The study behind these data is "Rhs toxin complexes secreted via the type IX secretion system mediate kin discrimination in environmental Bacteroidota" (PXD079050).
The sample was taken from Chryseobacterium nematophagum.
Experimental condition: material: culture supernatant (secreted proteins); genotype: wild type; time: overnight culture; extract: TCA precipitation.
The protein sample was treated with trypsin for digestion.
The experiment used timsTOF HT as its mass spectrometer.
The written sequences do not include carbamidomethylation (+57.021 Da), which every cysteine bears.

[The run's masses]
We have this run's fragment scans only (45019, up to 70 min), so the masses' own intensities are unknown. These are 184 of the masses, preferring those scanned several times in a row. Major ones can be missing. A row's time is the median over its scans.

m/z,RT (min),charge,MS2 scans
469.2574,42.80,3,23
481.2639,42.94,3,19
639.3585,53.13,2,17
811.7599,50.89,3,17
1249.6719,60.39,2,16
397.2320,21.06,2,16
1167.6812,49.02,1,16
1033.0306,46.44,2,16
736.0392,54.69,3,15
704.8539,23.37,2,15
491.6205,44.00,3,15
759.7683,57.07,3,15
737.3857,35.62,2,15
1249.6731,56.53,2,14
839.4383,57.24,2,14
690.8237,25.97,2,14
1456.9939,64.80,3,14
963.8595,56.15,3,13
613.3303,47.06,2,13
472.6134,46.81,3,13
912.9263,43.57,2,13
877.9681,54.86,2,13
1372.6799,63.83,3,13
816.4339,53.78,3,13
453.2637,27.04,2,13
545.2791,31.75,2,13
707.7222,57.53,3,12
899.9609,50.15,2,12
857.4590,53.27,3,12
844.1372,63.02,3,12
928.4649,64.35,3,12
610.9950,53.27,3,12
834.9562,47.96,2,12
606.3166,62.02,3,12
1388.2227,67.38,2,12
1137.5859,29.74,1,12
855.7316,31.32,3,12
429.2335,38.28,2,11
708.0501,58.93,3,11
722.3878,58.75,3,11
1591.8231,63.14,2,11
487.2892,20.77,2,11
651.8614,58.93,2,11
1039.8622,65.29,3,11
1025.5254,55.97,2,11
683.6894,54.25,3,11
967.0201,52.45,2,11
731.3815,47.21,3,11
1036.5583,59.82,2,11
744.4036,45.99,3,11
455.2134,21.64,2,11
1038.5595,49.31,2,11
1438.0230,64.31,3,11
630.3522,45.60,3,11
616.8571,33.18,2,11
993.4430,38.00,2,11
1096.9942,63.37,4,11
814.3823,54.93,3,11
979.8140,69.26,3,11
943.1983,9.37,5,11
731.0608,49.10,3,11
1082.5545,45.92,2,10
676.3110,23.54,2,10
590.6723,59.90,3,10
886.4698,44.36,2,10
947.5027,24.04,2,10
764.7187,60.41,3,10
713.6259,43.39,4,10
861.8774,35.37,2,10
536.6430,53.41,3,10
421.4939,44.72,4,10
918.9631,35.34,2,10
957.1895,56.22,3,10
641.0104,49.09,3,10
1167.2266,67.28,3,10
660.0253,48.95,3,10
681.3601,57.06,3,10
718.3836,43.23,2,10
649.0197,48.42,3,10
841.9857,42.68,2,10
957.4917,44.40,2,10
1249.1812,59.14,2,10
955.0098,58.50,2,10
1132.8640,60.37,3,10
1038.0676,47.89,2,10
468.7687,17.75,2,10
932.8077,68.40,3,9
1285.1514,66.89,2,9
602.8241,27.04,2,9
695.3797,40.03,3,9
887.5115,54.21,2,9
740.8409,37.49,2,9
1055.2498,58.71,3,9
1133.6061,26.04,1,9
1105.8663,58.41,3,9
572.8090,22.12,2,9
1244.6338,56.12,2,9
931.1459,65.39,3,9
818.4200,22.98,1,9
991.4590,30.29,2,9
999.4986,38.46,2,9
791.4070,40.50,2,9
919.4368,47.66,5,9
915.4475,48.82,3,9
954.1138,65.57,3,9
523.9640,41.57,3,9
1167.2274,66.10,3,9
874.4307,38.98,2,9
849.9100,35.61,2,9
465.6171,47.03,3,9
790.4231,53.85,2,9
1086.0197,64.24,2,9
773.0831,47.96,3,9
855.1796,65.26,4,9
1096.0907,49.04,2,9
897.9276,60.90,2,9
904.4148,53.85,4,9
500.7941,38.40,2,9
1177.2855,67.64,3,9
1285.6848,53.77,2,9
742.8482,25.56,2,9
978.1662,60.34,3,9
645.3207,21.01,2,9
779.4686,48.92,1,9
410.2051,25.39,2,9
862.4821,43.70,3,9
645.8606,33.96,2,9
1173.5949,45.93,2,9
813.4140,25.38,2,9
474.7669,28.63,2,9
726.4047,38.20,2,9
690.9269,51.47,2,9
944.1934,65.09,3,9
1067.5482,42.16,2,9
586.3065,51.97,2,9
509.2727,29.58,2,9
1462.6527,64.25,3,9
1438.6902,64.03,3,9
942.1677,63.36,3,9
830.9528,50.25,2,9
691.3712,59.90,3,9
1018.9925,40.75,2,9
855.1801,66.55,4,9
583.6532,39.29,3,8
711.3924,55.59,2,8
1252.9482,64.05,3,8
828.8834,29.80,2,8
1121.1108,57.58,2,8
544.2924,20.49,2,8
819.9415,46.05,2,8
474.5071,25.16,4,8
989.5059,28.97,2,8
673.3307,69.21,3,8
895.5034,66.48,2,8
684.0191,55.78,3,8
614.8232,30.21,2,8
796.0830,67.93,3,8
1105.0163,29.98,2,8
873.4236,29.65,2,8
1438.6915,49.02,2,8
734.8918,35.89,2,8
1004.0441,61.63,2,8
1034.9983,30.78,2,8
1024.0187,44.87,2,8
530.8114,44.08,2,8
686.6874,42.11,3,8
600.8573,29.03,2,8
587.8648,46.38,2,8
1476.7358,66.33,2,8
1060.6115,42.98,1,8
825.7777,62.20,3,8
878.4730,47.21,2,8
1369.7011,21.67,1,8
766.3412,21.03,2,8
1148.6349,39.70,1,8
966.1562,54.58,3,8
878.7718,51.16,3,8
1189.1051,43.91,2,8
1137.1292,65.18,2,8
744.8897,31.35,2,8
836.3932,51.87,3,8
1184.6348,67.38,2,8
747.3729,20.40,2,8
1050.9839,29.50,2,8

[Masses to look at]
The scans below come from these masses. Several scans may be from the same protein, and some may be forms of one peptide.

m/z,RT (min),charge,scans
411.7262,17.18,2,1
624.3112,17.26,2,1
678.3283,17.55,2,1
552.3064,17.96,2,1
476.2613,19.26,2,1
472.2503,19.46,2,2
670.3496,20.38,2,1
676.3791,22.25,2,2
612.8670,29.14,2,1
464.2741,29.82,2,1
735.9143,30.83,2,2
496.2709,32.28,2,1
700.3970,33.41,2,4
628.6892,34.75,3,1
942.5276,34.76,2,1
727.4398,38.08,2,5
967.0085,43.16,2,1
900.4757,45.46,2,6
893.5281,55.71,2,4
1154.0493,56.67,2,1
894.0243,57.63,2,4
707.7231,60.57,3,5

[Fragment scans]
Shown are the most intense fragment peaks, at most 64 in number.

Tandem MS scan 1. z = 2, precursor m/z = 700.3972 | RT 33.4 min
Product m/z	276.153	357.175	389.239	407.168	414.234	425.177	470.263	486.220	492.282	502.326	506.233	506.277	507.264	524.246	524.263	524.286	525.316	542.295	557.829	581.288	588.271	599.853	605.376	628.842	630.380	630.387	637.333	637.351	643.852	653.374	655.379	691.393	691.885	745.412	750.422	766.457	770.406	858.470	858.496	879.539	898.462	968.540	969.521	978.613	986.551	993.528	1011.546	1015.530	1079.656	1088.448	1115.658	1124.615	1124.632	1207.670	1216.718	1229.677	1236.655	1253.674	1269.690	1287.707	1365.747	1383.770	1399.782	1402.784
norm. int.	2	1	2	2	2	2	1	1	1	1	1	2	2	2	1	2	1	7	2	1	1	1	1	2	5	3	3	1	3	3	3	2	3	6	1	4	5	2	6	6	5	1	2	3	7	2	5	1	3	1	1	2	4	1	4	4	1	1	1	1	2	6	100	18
Assignments: y2 +EK (276.153); y3 +I (389.239); y4 +L (502.326); y5 +Q (630.380); y6 +D (745.412); y7 +I (858.496); y8 +Q (986.551); y9++ +K (557.829); y10 +D (1229.677); y11++ +G (643.852); b4 (414.234); b5 +Q (542.295); b6 +I (655.379); b7 +D (770.406); b8 +Q (898.462); b9 +L (1011.546); b9++ (506.277); b10 +I (1124.632); b11 +E (1253.674); y8-H2O (968.540); y8-NH3 (969.521); b5-H2O (524.286); b9-H2O (993.528); b11-NH3 (1236.655); parent-H2O++ (691.393); parent-NH3++ (691.885); parent (1399.782); int(QID) (357.175); int(IDQL) (470.263)
Best hit: LGDKQIDQLIEK (prob. 0.50); alternatively LGDKQLDQLIEK (prob. 0.50)
Leucine and isoleucine cannot be told apart here.

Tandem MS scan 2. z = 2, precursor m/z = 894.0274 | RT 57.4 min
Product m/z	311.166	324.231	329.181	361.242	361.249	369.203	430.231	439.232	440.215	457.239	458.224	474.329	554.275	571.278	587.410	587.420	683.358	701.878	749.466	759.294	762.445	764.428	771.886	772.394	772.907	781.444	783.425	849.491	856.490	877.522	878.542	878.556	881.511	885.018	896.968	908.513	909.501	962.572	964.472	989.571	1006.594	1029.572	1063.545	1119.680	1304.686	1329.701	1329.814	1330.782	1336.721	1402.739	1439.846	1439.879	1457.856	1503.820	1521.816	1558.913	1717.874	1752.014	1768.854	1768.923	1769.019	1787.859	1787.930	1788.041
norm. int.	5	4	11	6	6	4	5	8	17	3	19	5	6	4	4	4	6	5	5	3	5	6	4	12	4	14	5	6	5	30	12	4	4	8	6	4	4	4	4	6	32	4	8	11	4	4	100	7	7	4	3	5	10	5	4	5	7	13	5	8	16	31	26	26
Assignments: y3 +TIK (361.242); y4 +I (474.329); y5 +L (587.410); y8 +GAY (878.542); y9 +Q (1006.594); y10 +I (1119.680); y12 +PL (1329.814); y13 +Q (1457.856); y14 +T (1558.913); b3 +INT (329.181); b4 +Q (457.239); b8 (908.513); y9-NH3 (989.571); y13-H2O (1439.846); b3-H2O (311.166); b4-H2O (439.232); b4-NH3 (440.215); b7-H2O (762.445); parent-NH3++ (885.018)
Best hit: INTQPLIQGAYLITIK selected as M+1 (prob. 0.85)

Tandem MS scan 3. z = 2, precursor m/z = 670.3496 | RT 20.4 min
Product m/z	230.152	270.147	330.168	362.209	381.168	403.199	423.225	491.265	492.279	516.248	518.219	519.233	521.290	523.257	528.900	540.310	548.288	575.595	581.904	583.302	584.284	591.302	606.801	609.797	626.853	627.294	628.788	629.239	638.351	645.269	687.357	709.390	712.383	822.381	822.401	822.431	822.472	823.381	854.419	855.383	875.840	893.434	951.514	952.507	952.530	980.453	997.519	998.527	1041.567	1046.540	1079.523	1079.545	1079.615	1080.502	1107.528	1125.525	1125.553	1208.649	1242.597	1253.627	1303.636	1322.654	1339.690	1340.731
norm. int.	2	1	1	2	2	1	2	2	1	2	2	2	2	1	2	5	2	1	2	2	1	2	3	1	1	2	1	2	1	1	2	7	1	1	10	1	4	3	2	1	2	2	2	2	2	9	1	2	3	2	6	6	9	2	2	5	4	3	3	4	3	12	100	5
Assignments: y3 +EFK (423.225); y6 +SKA (709.390); y7 +I (822.472); y8 +E (951.514); y9 +K (1079.615); y9++ (540.310); y10 +E (1208.649); parent (1339.690)
Best hit: MEKEISKAEFK (prob. 0.90)
Likely also present: VYVSAGSSTNQTK/2 at m/z 671.34, with b3 (362.209); y8 (822.401); y9 (893.434); y12 (1242.597)

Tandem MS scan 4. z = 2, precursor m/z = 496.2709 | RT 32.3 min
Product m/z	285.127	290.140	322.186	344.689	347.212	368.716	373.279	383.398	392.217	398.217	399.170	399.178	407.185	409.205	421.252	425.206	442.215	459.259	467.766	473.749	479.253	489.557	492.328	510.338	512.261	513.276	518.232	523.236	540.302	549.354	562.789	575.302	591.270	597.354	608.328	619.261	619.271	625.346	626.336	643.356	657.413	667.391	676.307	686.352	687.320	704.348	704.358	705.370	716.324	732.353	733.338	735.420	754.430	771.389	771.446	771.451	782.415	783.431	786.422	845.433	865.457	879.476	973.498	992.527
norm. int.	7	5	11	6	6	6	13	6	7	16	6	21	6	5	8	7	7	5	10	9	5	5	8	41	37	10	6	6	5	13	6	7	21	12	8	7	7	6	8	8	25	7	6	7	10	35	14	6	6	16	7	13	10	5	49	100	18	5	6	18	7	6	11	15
Assignments: y3 +LIK (373.279); y4 +H (510.338); y5 +F (657.413); y6 +N (771.451); y7++ +Y (467.766); b5 (619.261); b6 +L (732.353); b7 +I (845.433); y4-H2O (492.328); y6-NH3 (754.430); a5 (591.270); a6 (704.348); int(FHL) (398.217); int(NFH) (399.178); int(NFHL) (512.261)
Best hit: GYNFHLIK (prob. 0.99)

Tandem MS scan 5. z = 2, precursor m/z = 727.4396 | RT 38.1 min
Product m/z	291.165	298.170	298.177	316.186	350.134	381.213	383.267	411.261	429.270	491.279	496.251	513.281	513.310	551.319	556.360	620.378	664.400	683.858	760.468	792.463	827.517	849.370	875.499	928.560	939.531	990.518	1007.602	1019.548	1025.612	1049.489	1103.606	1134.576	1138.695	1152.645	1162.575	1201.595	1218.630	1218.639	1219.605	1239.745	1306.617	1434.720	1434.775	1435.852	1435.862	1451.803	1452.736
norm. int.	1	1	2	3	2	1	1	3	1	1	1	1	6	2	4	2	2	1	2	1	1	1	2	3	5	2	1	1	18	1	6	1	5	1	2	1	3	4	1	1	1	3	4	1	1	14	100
Assignments: y5 (556.360); y8 +TGI (827.517); y9 +T (928.560); y10 +P (1025.612); y10++ (513.310); y11 +L (1138.695); y12 +T (1239.745); y12++ (620.378); b3 +TLT (316.186); b4 +L (429.270); y10-H2O (1007.602); b3-H2O (298.177); b4-H2O (411.261)
Best hit: TLTLPTTGIPVGKR (prob. 0.90)
Likely also present: GKNNVFQIGLAYK/2 at m/z 726.40, with y3 (381.213); b5 (513.281); y5 (551.319); y6 (664.400); y7 (792.463); y8 (939.531); y10 (1152.645)

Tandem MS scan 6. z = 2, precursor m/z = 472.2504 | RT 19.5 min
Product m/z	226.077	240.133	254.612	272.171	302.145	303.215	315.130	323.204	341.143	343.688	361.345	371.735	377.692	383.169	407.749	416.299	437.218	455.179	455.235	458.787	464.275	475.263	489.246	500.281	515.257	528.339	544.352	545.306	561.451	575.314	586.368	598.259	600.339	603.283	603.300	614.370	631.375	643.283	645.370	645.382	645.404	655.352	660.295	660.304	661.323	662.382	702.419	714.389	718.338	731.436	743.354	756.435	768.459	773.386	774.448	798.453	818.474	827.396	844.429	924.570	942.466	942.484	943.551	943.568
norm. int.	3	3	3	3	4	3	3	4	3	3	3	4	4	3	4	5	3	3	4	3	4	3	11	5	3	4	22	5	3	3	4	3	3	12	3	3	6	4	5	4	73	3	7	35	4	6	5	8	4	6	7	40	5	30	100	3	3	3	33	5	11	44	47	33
Assignments: y4 (489.246); y5 +N (603.283); y5++ (302.145); y6 +G (660.304); y7 +L (773.386); y8 +A (844.429); y6-NH3 (643.283); y8-NH3 (827.396); b4-H2O (323.204)
Best hit: VALGNAQDR (prob. 0.99)

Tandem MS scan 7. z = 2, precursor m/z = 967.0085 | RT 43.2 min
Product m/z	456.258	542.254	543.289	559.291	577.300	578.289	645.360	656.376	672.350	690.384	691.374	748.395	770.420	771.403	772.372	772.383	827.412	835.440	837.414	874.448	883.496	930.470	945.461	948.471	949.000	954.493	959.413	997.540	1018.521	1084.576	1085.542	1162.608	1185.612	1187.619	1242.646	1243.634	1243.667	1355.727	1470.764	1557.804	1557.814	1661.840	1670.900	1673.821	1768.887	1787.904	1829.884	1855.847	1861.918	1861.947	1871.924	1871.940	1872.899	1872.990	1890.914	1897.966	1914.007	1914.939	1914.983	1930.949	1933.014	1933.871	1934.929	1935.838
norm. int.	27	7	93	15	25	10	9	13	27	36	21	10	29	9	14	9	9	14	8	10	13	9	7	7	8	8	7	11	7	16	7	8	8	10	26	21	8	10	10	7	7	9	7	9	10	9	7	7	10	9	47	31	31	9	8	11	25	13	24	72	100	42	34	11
Assignments: y4 (456.258); y5 +S (543.289); y6 +I (656.376); y7 +N (770.420); y8 +I (883.496); y9 +N (997.540); y10 +S (1084.576); y11 +T (1185.612); y12 +G (1242.646); y13 +I (1355.727); y16++ +ISN (835.440); b5 (577.300); b6 +I (690.384); b11 (1162.608); b5-H2O (559.291)
Best hit: VYISNIGTSNINISPSPR selected as M+1 (prob. 0.40); alternatively VYISN[+0.9840]IGTSNINISPSPR (prob. 0.40)
A deamidated peptide is hard to tell from a heavier isotope of the unmodified one.

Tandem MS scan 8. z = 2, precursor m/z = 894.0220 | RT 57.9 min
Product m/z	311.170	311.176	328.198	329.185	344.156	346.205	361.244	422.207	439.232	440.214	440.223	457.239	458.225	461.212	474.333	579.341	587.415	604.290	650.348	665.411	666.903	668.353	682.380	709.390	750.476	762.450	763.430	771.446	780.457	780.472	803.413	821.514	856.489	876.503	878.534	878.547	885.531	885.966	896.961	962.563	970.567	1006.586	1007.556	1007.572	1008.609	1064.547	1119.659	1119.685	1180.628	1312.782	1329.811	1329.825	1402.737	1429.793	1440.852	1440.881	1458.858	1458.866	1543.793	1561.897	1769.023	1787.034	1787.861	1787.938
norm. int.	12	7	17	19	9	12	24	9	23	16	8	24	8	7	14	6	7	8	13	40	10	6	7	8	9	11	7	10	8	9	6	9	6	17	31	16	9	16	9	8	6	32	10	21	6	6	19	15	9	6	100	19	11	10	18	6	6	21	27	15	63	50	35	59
Assignments: y3 +TIK (361.244); y4 +I (474.333); y5 +L (587.415); y6 +Y (750.476); y7 +A (821.514); y8 +G (878.534); y9 +Q (1006.586); y10 +I (1119.685); y12 +PL (1329.811); y12++ (665.411); b3 +INT (329.185); b4 +Q (457.239); b7 +PLI (780.457); y12-NH3 (1312.782); y13-NH3 (1440.852); y14-NH3++ (771.446); b3-H2O (311.170); b4-H2O (439.232); b4-NH3 (440.214); b6-NH3 (650.348); b7-H2O (762.450); b7-NH3 (763.430); int(NTQ) (344.156)
Best hit: INTQPLIQGAYLITIK selected as M+1 (prob. 0.55); alternatively INTQ[+0.9840]PLIQGAYLITIK (prob. 0.30)
A deamidated peptide is hard to tell from a heavier isotope of the unmodified one.

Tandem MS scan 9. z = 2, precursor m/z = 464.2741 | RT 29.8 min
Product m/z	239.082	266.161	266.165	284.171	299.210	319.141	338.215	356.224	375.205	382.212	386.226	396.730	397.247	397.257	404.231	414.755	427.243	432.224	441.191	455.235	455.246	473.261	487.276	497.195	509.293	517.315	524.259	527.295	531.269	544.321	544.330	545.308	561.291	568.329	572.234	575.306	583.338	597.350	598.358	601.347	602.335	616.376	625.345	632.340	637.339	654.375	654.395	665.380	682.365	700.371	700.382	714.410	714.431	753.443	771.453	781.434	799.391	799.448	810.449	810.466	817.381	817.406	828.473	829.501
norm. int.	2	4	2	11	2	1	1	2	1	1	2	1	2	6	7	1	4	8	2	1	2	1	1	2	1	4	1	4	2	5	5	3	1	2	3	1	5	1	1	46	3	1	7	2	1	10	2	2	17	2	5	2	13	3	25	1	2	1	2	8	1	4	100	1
Assignments: y2 +HK (284.171); y3 +I (397.257); y4 +F (544.321); y5 +G (601.347); y6 +L (714.431); y7 +G (771.453); y7++ (386.226); y8 +G (828.473); b8 (781.434); y2-H2O (266.161); y4-NH3 (527.295); b8-H2O++ (382.212); a8 (753.443); int(GLGF) (375.205)
Best hit: VGGLGFIHK (prob. 0.99)

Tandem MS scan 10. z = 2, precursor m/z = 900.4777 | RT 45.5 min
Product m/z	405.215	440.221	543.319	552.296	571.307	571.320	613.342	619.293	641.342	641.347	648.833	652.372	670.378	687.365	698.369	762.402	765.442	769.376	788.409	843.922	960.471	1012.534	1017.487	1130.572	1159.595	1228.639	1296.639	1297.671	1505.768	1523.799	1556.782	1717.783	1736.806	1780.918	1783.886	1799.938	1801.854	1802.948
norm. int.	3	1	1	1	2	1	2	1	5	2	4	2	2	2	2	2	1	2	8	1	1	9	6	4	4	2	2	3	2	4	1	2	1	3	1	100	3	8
Assignments: y5 (619.293); y9 (960.471); y10 +G (1017.487); y11 +L (1130.572); b5 (571.307); b6 +V (670.378); b6-H2O (652.372); parent (1799.938)
Best hit: ELSQLVLGGNGIDEVEK (prob. 0.90)

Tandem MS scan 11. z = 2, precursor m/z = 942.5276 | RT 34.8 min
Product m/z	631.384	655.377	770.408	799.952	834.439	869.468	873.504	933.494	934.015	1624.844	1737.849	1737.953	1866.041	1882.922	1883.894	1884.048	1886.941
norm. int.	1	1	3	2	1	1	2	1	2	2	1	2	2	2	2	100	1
Assignments: y5 (631.384); y7 +IE (873.504); y13++ (799.952); b6 (655.377); b7 +D (770.408); b14 (1624.844); b15 +I (1737.953); b15++ (869.468); parent-NH3++ (934.015); parent (1884.048)
Best hit: LGDKQIDQLIEKQDIK (prob. 0.45); alternatively LGDKQLDQLIEKQDIK (prob. 0.45)
Leucine and isoleucine cannot be told apart here.

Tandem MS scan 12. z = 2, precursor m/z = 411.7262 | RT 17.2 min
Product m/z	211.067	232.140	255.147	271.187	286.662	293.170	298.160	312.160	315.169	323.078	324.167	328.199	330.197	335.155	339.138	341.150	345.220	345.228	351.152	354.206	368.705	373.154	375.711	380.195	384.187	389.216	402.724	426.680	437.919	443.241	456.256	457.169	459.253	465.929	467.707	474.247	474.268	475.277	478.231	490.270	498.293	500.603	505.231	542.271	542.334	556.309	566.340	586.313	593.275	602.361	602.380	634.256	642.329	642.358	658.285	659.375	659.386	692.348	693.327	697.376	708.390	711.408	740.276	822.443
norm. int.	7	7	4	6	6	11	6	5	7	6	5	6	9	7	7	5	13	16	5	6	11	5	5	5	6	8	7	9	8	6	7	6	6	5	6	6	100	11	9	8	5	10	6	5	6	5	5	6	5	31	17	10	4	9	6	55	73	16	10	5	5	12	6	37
Assignments: y2 +GR (232.140); y3 +I (345.228); y4 +E (474.268); y5 +K (602.361); y6 +G (659.386); y6++ (330.197); b4 (478.231); y3-NH3 (328.199); y4-H2O (456.256); y5-NH3++ (293.170); y6-NH3 (642.358); parent-H2O++ (402.724); int(GKE) (315.169)
Best hit: YGKEIGR (prob. 0.99)

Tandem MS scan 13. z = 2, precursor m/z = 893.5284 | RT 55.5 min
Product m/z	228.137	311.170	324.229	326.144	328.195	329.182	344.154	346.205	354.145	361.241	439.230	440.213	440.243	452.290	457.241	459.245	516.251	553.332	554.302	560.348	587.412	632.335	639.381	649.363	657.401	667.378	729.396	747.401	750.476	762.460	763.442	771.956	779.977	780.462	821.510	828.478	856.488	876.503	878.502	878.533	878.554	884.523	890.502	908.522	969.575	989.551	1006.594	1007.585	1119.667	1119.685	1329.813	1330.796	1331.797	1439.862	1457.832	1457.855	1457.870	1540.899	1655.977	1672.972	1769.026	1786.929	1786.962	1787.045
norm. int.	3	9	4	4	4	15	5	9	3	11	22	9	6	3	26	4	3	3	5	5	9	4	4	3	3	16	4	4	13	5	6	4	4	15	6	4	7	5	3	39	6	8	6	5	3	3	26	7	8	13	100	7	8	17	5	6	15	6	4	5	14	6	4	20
Assignments: y3 +TIK (361.241); y5 +LI (587.412); y6 +Y (750.476); y7 +A (821.510); y8 +G (878.533); y9 +Q (1006.594); y10 +I (1119.685); y10++ (560.348); y12 +PL (1329.813); y13 +Q (1457.870); y15 +NT (1672.972); b2 +IN (228.137); b3 +T (329.182); b4 +Q (457.241); b6 +PL (667.378); b7 +I (780.462); b8 +Q (908.522); y13-H2O (1439.862); y14-H2O (1540.899); y15-NH3++ (828.478); b3-H2O (311.170); b4-H2O (439.230); b4-NH3 (440.213); b6-H2O (649.363); b7-H2O (762.460); b7-NH3 (763.442); b8-H2O (890.502); a6 (639.381); parent-H2O++ (884.523); int(PLI) (324.229); int(NTQ-H2O) (326.144); int(NTQ) (344.154); int(QPLI) (452.290)
Best hit: INTQPLIQGAYLITIK (prob. 0.99)

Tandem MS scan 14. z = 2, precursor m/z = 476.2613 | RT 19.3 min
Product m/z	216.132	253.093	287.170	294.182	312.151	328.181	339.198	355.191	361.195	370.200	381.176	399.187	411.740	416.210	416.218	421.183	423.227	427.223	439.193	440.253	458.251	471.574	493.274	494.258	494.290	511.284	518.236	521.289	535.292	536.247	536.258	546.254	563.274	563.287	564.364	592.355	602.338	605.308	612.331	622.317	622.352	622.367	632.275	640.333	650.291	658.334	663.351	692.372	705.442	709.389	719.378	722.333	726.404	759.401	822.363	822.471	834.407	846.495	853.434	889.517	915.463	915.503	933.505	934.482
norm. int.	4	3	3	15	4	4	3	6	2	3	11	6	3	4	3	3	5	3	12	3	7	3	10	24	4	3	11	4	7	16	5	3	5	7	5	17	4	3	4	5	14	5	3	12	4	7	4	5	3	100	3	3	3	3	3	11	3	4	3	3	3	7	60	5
Compared with scan 3, this peptide measures about 388.18 Da lighter. Shared peaks include scan 3's y3, y6 and y7.
Assignments: y2 +FK (294.182); y3 +E (423.227); y4 +A (494.258); y5 +K (622.352); y6 +S (709.389); y6++ (355.191); y7 +I (822.471); y7++ (411.740); b6 (658.334); y6-NH3 (692.372); b3-H2O (312.151); b4-H2O (440.253); b5-H2O (511.284); b6-H2O (640.333); int(SK) (216.132); int(SKA) (287.170); int(SKAE) (416.210)
Best hit: EISKAEFK (prob. 0.99)

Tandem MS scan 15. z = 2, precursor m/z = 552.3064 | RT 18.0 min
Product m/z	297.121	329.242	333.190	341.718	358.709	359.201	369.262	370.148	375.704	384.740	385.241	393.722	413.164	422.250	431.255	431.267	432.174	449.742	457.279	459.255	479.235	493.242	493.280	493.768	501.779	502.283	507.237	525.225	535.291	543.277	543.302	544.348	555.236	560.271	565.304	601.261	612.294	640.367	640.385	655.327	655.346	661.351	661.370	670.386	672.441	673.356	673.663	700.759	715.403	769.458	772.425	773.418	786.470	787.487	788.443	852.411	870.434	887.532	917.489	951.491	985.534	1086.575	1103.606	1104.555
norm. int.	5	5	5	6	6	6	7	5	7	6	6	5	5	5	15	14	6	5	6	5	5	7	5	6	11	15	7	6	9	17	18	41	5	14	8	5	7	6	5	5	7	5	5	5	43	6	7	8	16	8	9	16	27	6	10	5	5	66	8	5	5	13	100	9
Assignments: y4 (431.267); y5 +I (544.348); y6 +K (672.441); y8 +TN (887.532); y9++ +D (501.779); b4 (432.174); b5 +K (560.271); b6 +I (673.356); b7 +V (772.425); y7-NH3 (769.458); y9-NH3 (985.534); b6-H2O (655.346); parent-H2O++ (543.302); parent (1103.606); int(TNKI) (457.279)
Best hit: TDTNKIVNAK (prob. 0.99)

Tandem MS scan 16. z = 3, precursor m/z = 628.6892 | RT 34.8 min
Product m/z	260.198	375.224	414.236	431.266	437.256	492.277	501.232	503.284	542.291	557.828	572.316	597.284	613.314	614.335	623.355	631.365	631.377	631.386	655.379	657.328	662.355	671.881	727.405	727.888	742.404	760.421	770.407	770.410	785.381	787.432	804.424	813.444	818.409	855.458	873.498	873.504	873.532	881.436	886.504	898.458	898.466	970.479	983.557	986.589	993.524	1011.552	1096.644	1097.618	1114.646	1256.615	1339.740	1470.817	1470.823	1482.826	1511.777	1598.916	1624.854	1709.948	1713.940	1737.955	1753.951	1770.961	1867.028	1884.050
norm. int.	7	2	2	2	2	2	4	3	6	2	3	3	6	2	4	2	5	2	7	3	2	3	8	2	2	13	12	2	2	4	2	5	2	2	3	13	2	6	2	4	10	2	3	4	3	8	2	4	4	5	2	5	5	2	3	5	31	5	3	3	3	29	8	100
Assignments: y2 +IK (260.198); y3 +D (375.224); y4 +Q (503.284); y5 +K (631.377); y6 +E (760.421); y7 +I (873.504); y7++ (437.256); y8 +L (986.589); y9 +Q (1114.646); y9++ (557.828); y11++ +ID (671.881); y12 +Q (1470.817); y13 +K (1598.916); y14 +D (1713.940); y15 +G (1770.961); b4 (414.236); b5 +Q (542.291); b6 +I (655.379); b7 +D (770.407); b8 +Q (898.466); b9 +L (1011.552); b14 (1624.854); b15 +I (1737.955); y6-H2O (742.404); y9-H2O (1096.644); y9-NH3 (1097.618); y12-NH3++ (727.405); y15-NH3 (1753.951); b8-NH3 (881.436); b14-NH3++ (804.424); a9 (983.557); a15 (1709.948); parent (1884.050); int(EKQD) (501.232)
Best hit: LGDKQIDQLIEKQDIK (prob. 0.50); alternatively LGDKQLDQLIEKQDIK (prob. 0.50)
Leucine and isoleucine cannot be told apart here.

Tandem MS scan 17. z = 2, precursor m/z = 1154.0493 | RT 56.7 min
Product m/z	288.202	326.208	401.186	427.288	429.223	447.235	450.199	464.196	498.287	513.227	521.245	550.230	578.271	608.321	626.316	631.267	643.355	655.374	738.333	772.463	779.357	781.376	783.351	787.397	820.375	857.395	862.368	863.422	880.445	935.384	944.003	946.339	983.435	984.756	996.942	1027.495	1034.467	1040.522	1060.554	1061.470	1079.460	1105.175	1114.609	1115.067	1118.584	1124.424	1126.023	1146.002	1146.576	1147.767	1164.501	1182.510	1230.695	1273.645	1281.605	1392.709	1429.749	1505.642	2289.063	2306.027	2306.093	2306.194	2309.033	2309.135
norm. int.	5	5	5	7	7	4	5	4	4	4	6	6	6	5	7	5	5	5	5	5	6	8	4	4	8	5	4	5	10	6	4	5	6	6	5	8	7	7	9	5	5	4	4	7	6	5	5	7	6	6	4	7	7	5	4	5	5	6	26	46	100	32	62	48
Assignments: y9 (781.376); y10 +V (880.445); y11 +F (1027.495); y13 +FV (1273.645); y15 +GV (1429.749); b10 (935.384); b11 +V (1034.467); y10-NH3 (863.422); b12-NH3 (1164.501)
Best hit: DAAYGASQNGVFVFVTSGTGSSGK (prob. 0.90)

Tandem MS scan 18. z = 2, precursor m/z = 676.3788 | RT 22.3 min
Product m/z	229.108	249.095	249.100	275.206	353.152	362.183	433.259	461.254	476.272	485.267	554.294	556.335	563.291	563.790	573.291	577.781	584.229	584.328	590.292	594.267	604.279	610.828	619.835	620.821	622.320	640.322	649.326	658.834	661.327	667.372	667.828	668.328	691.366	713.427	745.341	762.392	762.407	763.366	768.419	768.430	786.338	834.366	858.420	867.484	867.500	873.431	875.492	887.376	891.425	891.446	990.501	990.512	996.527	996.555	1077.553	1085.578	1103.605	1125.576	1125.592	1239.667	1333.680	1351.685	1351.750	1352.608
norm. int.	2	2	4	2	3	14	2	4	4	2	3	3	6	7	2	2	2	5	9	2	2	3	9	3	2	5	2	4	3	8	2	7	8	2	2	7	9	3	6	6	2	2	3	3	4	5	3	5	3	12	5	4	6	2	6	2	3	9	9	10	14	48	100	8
Assignments: y2 +KK (275.206); y5 +YSD (640.322); y6 +K (768.430); y7 +V (867.500); y8 +E (996.527); y9 +E (1125.576); y9++ (563.291); y10++ +L (619.835); b4 (485.267); b5 +V (584.328); b7 +KY (875.492); b9 +SD (1077.553); y5-H2O (622.320); y9-H2O++ (554.294); y10-H2O++ (610.828); a5 (556.335); parent-H2O++ (667.372); parent (1351.750); y9++ M+1 (563.790)
Best hit: ILEEVKYSDKK (prob. 0.99)

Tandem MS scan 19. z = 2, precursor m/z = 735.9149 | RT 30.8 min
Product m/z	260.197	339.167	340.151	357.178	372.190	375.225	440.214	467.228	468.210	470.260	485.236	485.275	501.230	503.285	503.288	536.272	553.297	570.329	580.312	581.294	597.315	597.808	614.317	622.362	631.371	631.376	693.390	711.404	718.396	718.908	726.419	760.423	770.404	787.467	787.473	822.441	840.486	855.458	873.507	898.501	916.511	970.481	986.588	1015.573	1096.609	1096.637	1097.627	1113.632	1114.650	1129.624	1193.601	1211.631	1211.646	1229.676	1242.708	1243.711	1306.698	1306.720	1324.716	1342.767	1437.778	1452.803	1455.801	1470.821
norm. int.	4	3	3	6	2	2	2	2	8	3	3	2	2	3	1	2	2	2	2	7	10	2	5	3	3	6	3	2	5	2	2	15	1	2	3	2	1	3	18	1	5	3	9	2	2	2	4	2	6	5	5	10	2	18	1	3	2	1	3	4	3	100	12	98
Assignments: y2 +IK (260.197); y3 +D (375.225); y4 +Q (503.285); y5 +K (631.376); y6 +E (760.423); y7 +I (873.507); y8 +L (986.588); y9 +Q (1114.650); y10 +D (1229.676); y11 +I (1342.767); b3 +QID (357.178); b4 +Q (485.236); b6 +LI (711.404); b9 +EKQ (1096.609); b10 +D (1211.631); b11 +I (1324.716); y4-H2O (485.275); y9-H2O (1096.637); y9-NH3 (1097.627); b3-H2O (339.167); b3-NH3 (340.151); b4-H2O (467.228); b4-NH3 (468.210); b5-H2O (580.312); b5-NH3 (581.294); b6-H2O (693.390); b7-H2O (822.441); b10-H2O++ (597.315); b10-NH3++ (597.808); b11-H2O (1306.698); parent (1470.821); int(KQD) (372.190); int(IDQL) (470.260); int(EKQD) (501.230)
Best hit: QIDQLIEKQDIK (prob. 0.50); alternatively QLDQLIEKQDIK (prob. 0.50)
Leucine and isoleucine cannot be told apart here.

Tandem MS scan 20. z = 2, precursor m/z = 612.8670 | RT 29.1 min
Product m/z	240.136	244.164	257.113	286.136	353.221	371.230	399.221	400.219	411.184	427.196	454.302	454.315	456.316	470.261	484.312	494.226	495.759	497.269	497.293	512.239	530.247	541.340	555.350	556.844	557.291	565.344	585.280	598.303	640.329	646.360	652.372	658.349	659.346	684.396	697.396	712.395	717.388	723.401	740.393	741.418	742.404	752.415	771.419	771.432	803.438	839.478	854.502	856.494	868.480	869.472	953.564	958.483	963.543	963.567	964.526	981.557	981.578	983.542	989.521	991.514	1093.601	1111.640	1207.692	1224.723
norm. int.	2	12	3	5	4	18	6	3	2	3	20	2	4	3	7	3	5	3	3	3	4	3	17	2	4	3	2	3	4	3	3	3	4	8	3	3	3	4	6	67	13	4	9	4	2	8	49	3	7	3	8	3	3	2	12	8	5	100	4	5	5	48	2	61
Assignments: y2 +PK (244.164); y4 +PL (454.302); y5 +T (555.350); y6 +E (684.396); y7 +G (741.418); y8 +L (854.502); y9 +E (983.542); y10 +K (1111.640); b3 +LKE (371.230); b4 +L (484.312); b5 +G (541.340); b7 +ET (771.419); b8 +P (868.480); b9 +L (981.557); y7-H2O (723.401); b3-H2O (353.221); b6-H2O (652.372); b9-H2O (963.543); b9-NH3 (964.526); a4 (456.316); a9 (953.564); parent (1224.723)
Best hit: LKELGETPLPK (prob. 0.99)

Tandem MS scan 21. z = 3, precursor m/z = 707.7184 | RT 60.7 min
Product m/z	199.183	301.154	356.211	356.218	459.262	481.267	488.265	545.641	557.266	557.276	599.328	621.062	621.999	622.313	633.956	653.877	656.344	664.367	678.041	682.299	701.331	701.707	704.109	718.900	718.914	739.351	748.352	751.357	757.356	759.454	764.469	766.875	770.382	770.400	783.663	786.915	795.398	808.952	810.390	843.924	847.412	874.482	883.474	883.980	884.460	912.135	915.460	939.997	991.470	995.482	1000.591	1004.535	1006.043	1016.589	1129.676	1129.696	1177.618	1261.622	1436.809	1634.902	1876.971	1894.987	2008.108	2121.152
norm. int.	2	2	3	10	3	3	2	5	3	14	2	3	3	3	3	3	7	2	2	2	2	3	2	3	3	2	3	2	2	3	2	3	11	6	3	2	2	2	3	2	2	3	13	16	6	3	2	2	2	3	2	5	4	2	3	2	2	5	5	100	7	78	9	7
Assignments: y7 (759.454); y9 +EK (1016.589); y10 +I (1129.676); y13 +SGY (1436.809); y13++ (718.900); y15 +PT (1634.902); y16++ +M (883.474); y17 +E (1894.987); y18++ +I (1004.535); b3 +IIE (356.218); b13++ (739.351); y15-H2O++ (808.952); y16-H2O++ (874.482); y17-H2O (1876.971); b14-H2O++ (786.915); a2 (199.183); parent-H2O+++ (701.707); parent (2121.152); y16++ M+1 (883.980)
Best hit: IIEMPTSGYIEKDLSAILK (prob. 0.99)

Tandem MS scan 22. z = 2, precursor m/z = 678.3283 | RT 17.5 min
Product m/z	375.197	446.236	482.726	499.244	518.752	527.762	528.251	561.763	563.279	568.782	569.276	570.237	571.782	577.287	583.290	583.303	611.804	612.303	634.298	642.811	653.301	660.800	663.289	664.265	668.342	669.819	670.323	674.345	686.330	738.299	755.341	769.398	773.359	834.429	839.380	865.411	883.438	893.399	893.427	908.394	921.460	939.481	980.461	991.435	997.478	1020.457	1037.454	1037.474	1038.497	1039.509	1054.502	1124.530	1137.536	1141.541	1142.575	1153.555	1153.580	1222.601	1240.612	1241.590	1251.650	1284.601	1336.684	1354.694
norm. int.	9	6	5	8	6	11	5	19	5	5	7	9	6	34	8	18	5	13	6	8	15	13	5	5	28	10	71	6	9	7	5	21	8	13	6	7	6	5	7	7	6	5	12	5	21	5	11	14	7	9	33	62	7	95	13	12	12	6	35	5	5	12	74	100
Assignments: y3 +NNK (375.197); y4 +A (446.236); y5 +H (583.290); y6 +S (670.323); y7 +V (769.398); y8 +N (883.438); y9 +N (997.478); y9++ (499.244); y10 +G (1054.502); y10++ (527.762); y11 +V (1153.580); y11++ (577.287); y12 +M (1284.601); y12++ (642.811); b7 (686.330); b8 +S (773.359); y6-NH3 (653.301); y9-NH3 (980.461); y10-NH3 (1037.474); y10-H2O++ (518.752); y11-NH3++ (568.782); y12-NH3++ (634.298); b6-NH3 (570.237); b8-H2O (755.341); b9-NH3 (893.399); b10-NH3++ (482.726); parent-NH3++ (669.819)
Best hit: AMVGNNVSHANNK (prob. 0.99)

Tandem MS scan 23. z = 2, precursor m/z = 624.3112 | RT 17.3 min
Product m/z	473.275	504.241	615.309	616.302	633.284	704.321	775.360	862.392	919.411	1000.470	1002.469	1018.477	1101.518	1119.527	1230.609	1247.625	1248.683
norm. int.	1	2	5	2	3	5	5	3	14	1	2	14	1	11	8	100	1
Assignments: y4 (504.241); y5 +E (633.284); y6 +A (704.321); y7 +A (775.360); y8 +S (862.392); y9 +G (919.411); y10 +V (1018.477); y11 +T (1119.527); b5 (473.275); b10 (1002.469); y10-H2O (1000.470); y11-H2O (1101.518); parent-H2O++ (615.309); parent (1247.625)
Best hit: KTVGSAAEEEAR (prob. 0.99)

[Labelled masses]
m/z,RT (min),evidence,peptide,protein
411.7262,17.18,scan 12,YGKEIGR,Thioredoxin (A0A3M7LDF9)
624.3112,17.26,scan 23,KTVGSAAEEEAR,T9SS C-terminal target domain-containing protein (A0A3M7L8L5)
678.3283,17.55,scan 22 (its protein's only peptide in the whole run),AMVGNNVSHANNK,rpmB (rests on one peptide)
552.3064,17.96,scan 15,TDTNKIVNAK,a variant or close relative of T9SS C-terminal target domain-containing protein (A0A3M7L8L5)
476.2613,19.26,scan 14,EISKAEFK,NHLP leader peptide family natural product (A0A3M7L8S7)
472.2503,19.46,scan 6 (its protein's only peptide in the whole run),VALGNAQDR,DUF5683 domain-containing protein (A0A3M7LBA7) (rests on one peptide)
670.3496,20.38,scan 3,MEKEISKAEFK,NHLP leader peptide family natural product (A0A3M7L8S7)
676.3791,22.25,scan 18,ILEEVKYSDKK,Thioredoxin (A0A3M7LDF9)
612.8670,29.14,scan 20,LKELGETPLPK,queA
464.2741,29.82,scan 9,VGGLGFIHK,guaB
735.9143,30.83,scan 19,QIDQLIEKQDIK (I or L uncertain),T9SS C-terminal target domain-containing protein (A0A3M7L8L5)
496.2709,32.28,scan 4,GYNFHLIK,T9SS C-terminal target domain-containing protein (A0A3M7L8L5)
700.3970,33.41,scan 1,LGDKQIDQLIEK (I or L uncertain),T9SS C-terminal target domain-containing protein (A0A3M7L8L5)
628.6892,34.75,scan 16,LGDKQIDQLIEKQDIK (I or L uncertain),T9SS C-terminal target domain-containing protein (A0A3M7L8L5)
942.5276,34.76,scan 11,LGDKQIDQLIEKQDIK (I or L uncertain),T9SS C-terminal target domain-containing protein (A0A3M7L8L5)
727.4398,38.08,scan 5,TLTLPTTGIPVGKR,Uncharacterized protein (A0A3M7LA20)
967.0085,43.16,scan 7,VYISNIGTSNINISPSPR selected as M+1 (uncertain),Uncharacterized protein (A0A3M7LA20)
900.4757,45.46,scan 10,ELSQLVLGGNGIDEVEK,a variant or close relative of T9SS C-terminal target domain-containing protein (A0A3M7L8L5)
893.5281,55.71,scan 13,INTQPLIQGAYLITIK,T9SS C-terminal target domain-containing protein (A0A3M7L8L5)
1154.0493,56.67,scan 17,DAAYGASQNGVFVFVTSGTGSSGK,Uncharacterized protein (A0A3M7LA20)
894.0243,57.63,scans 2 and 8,INTQPLIQGAYLITIK selected as M+1,T9SS C-terminal target domain-containing protein (A0A3M7L8L5)
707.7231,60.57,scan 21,IIEMPTSGYIEKDLSAILK,Thioredoxin (A0A3M7LDF9)

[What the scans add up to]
- Scans 1, 2, 4, 8, 10, 11, 13, 15, 16, 19 and 23: 8 peptides of T9SS C-terminal target domain-containing protein (D1632_15385, A0A3M7L8L5) or of its close relatives.
- Scans 3 and 14: 2 peptides of NHLP leader peptide family natural product (D1632_12440, A0A3M7L8S7). These scans cover residues 1-11 of its 102 residues.
- Scans 5, 7 and 17: 3 peptides of Uncharacterized protein (D1632_15990, A0A3M7LA20). These scans cover residues 60-83 and 143-174 of its 203 residues.
- Scans 12, 18 and 21: 3 peptides of Thioredoxin (D1632_11030, A0A3M7LDF9). These scans cover residues 107-117 and 150-175 of its 187 residues.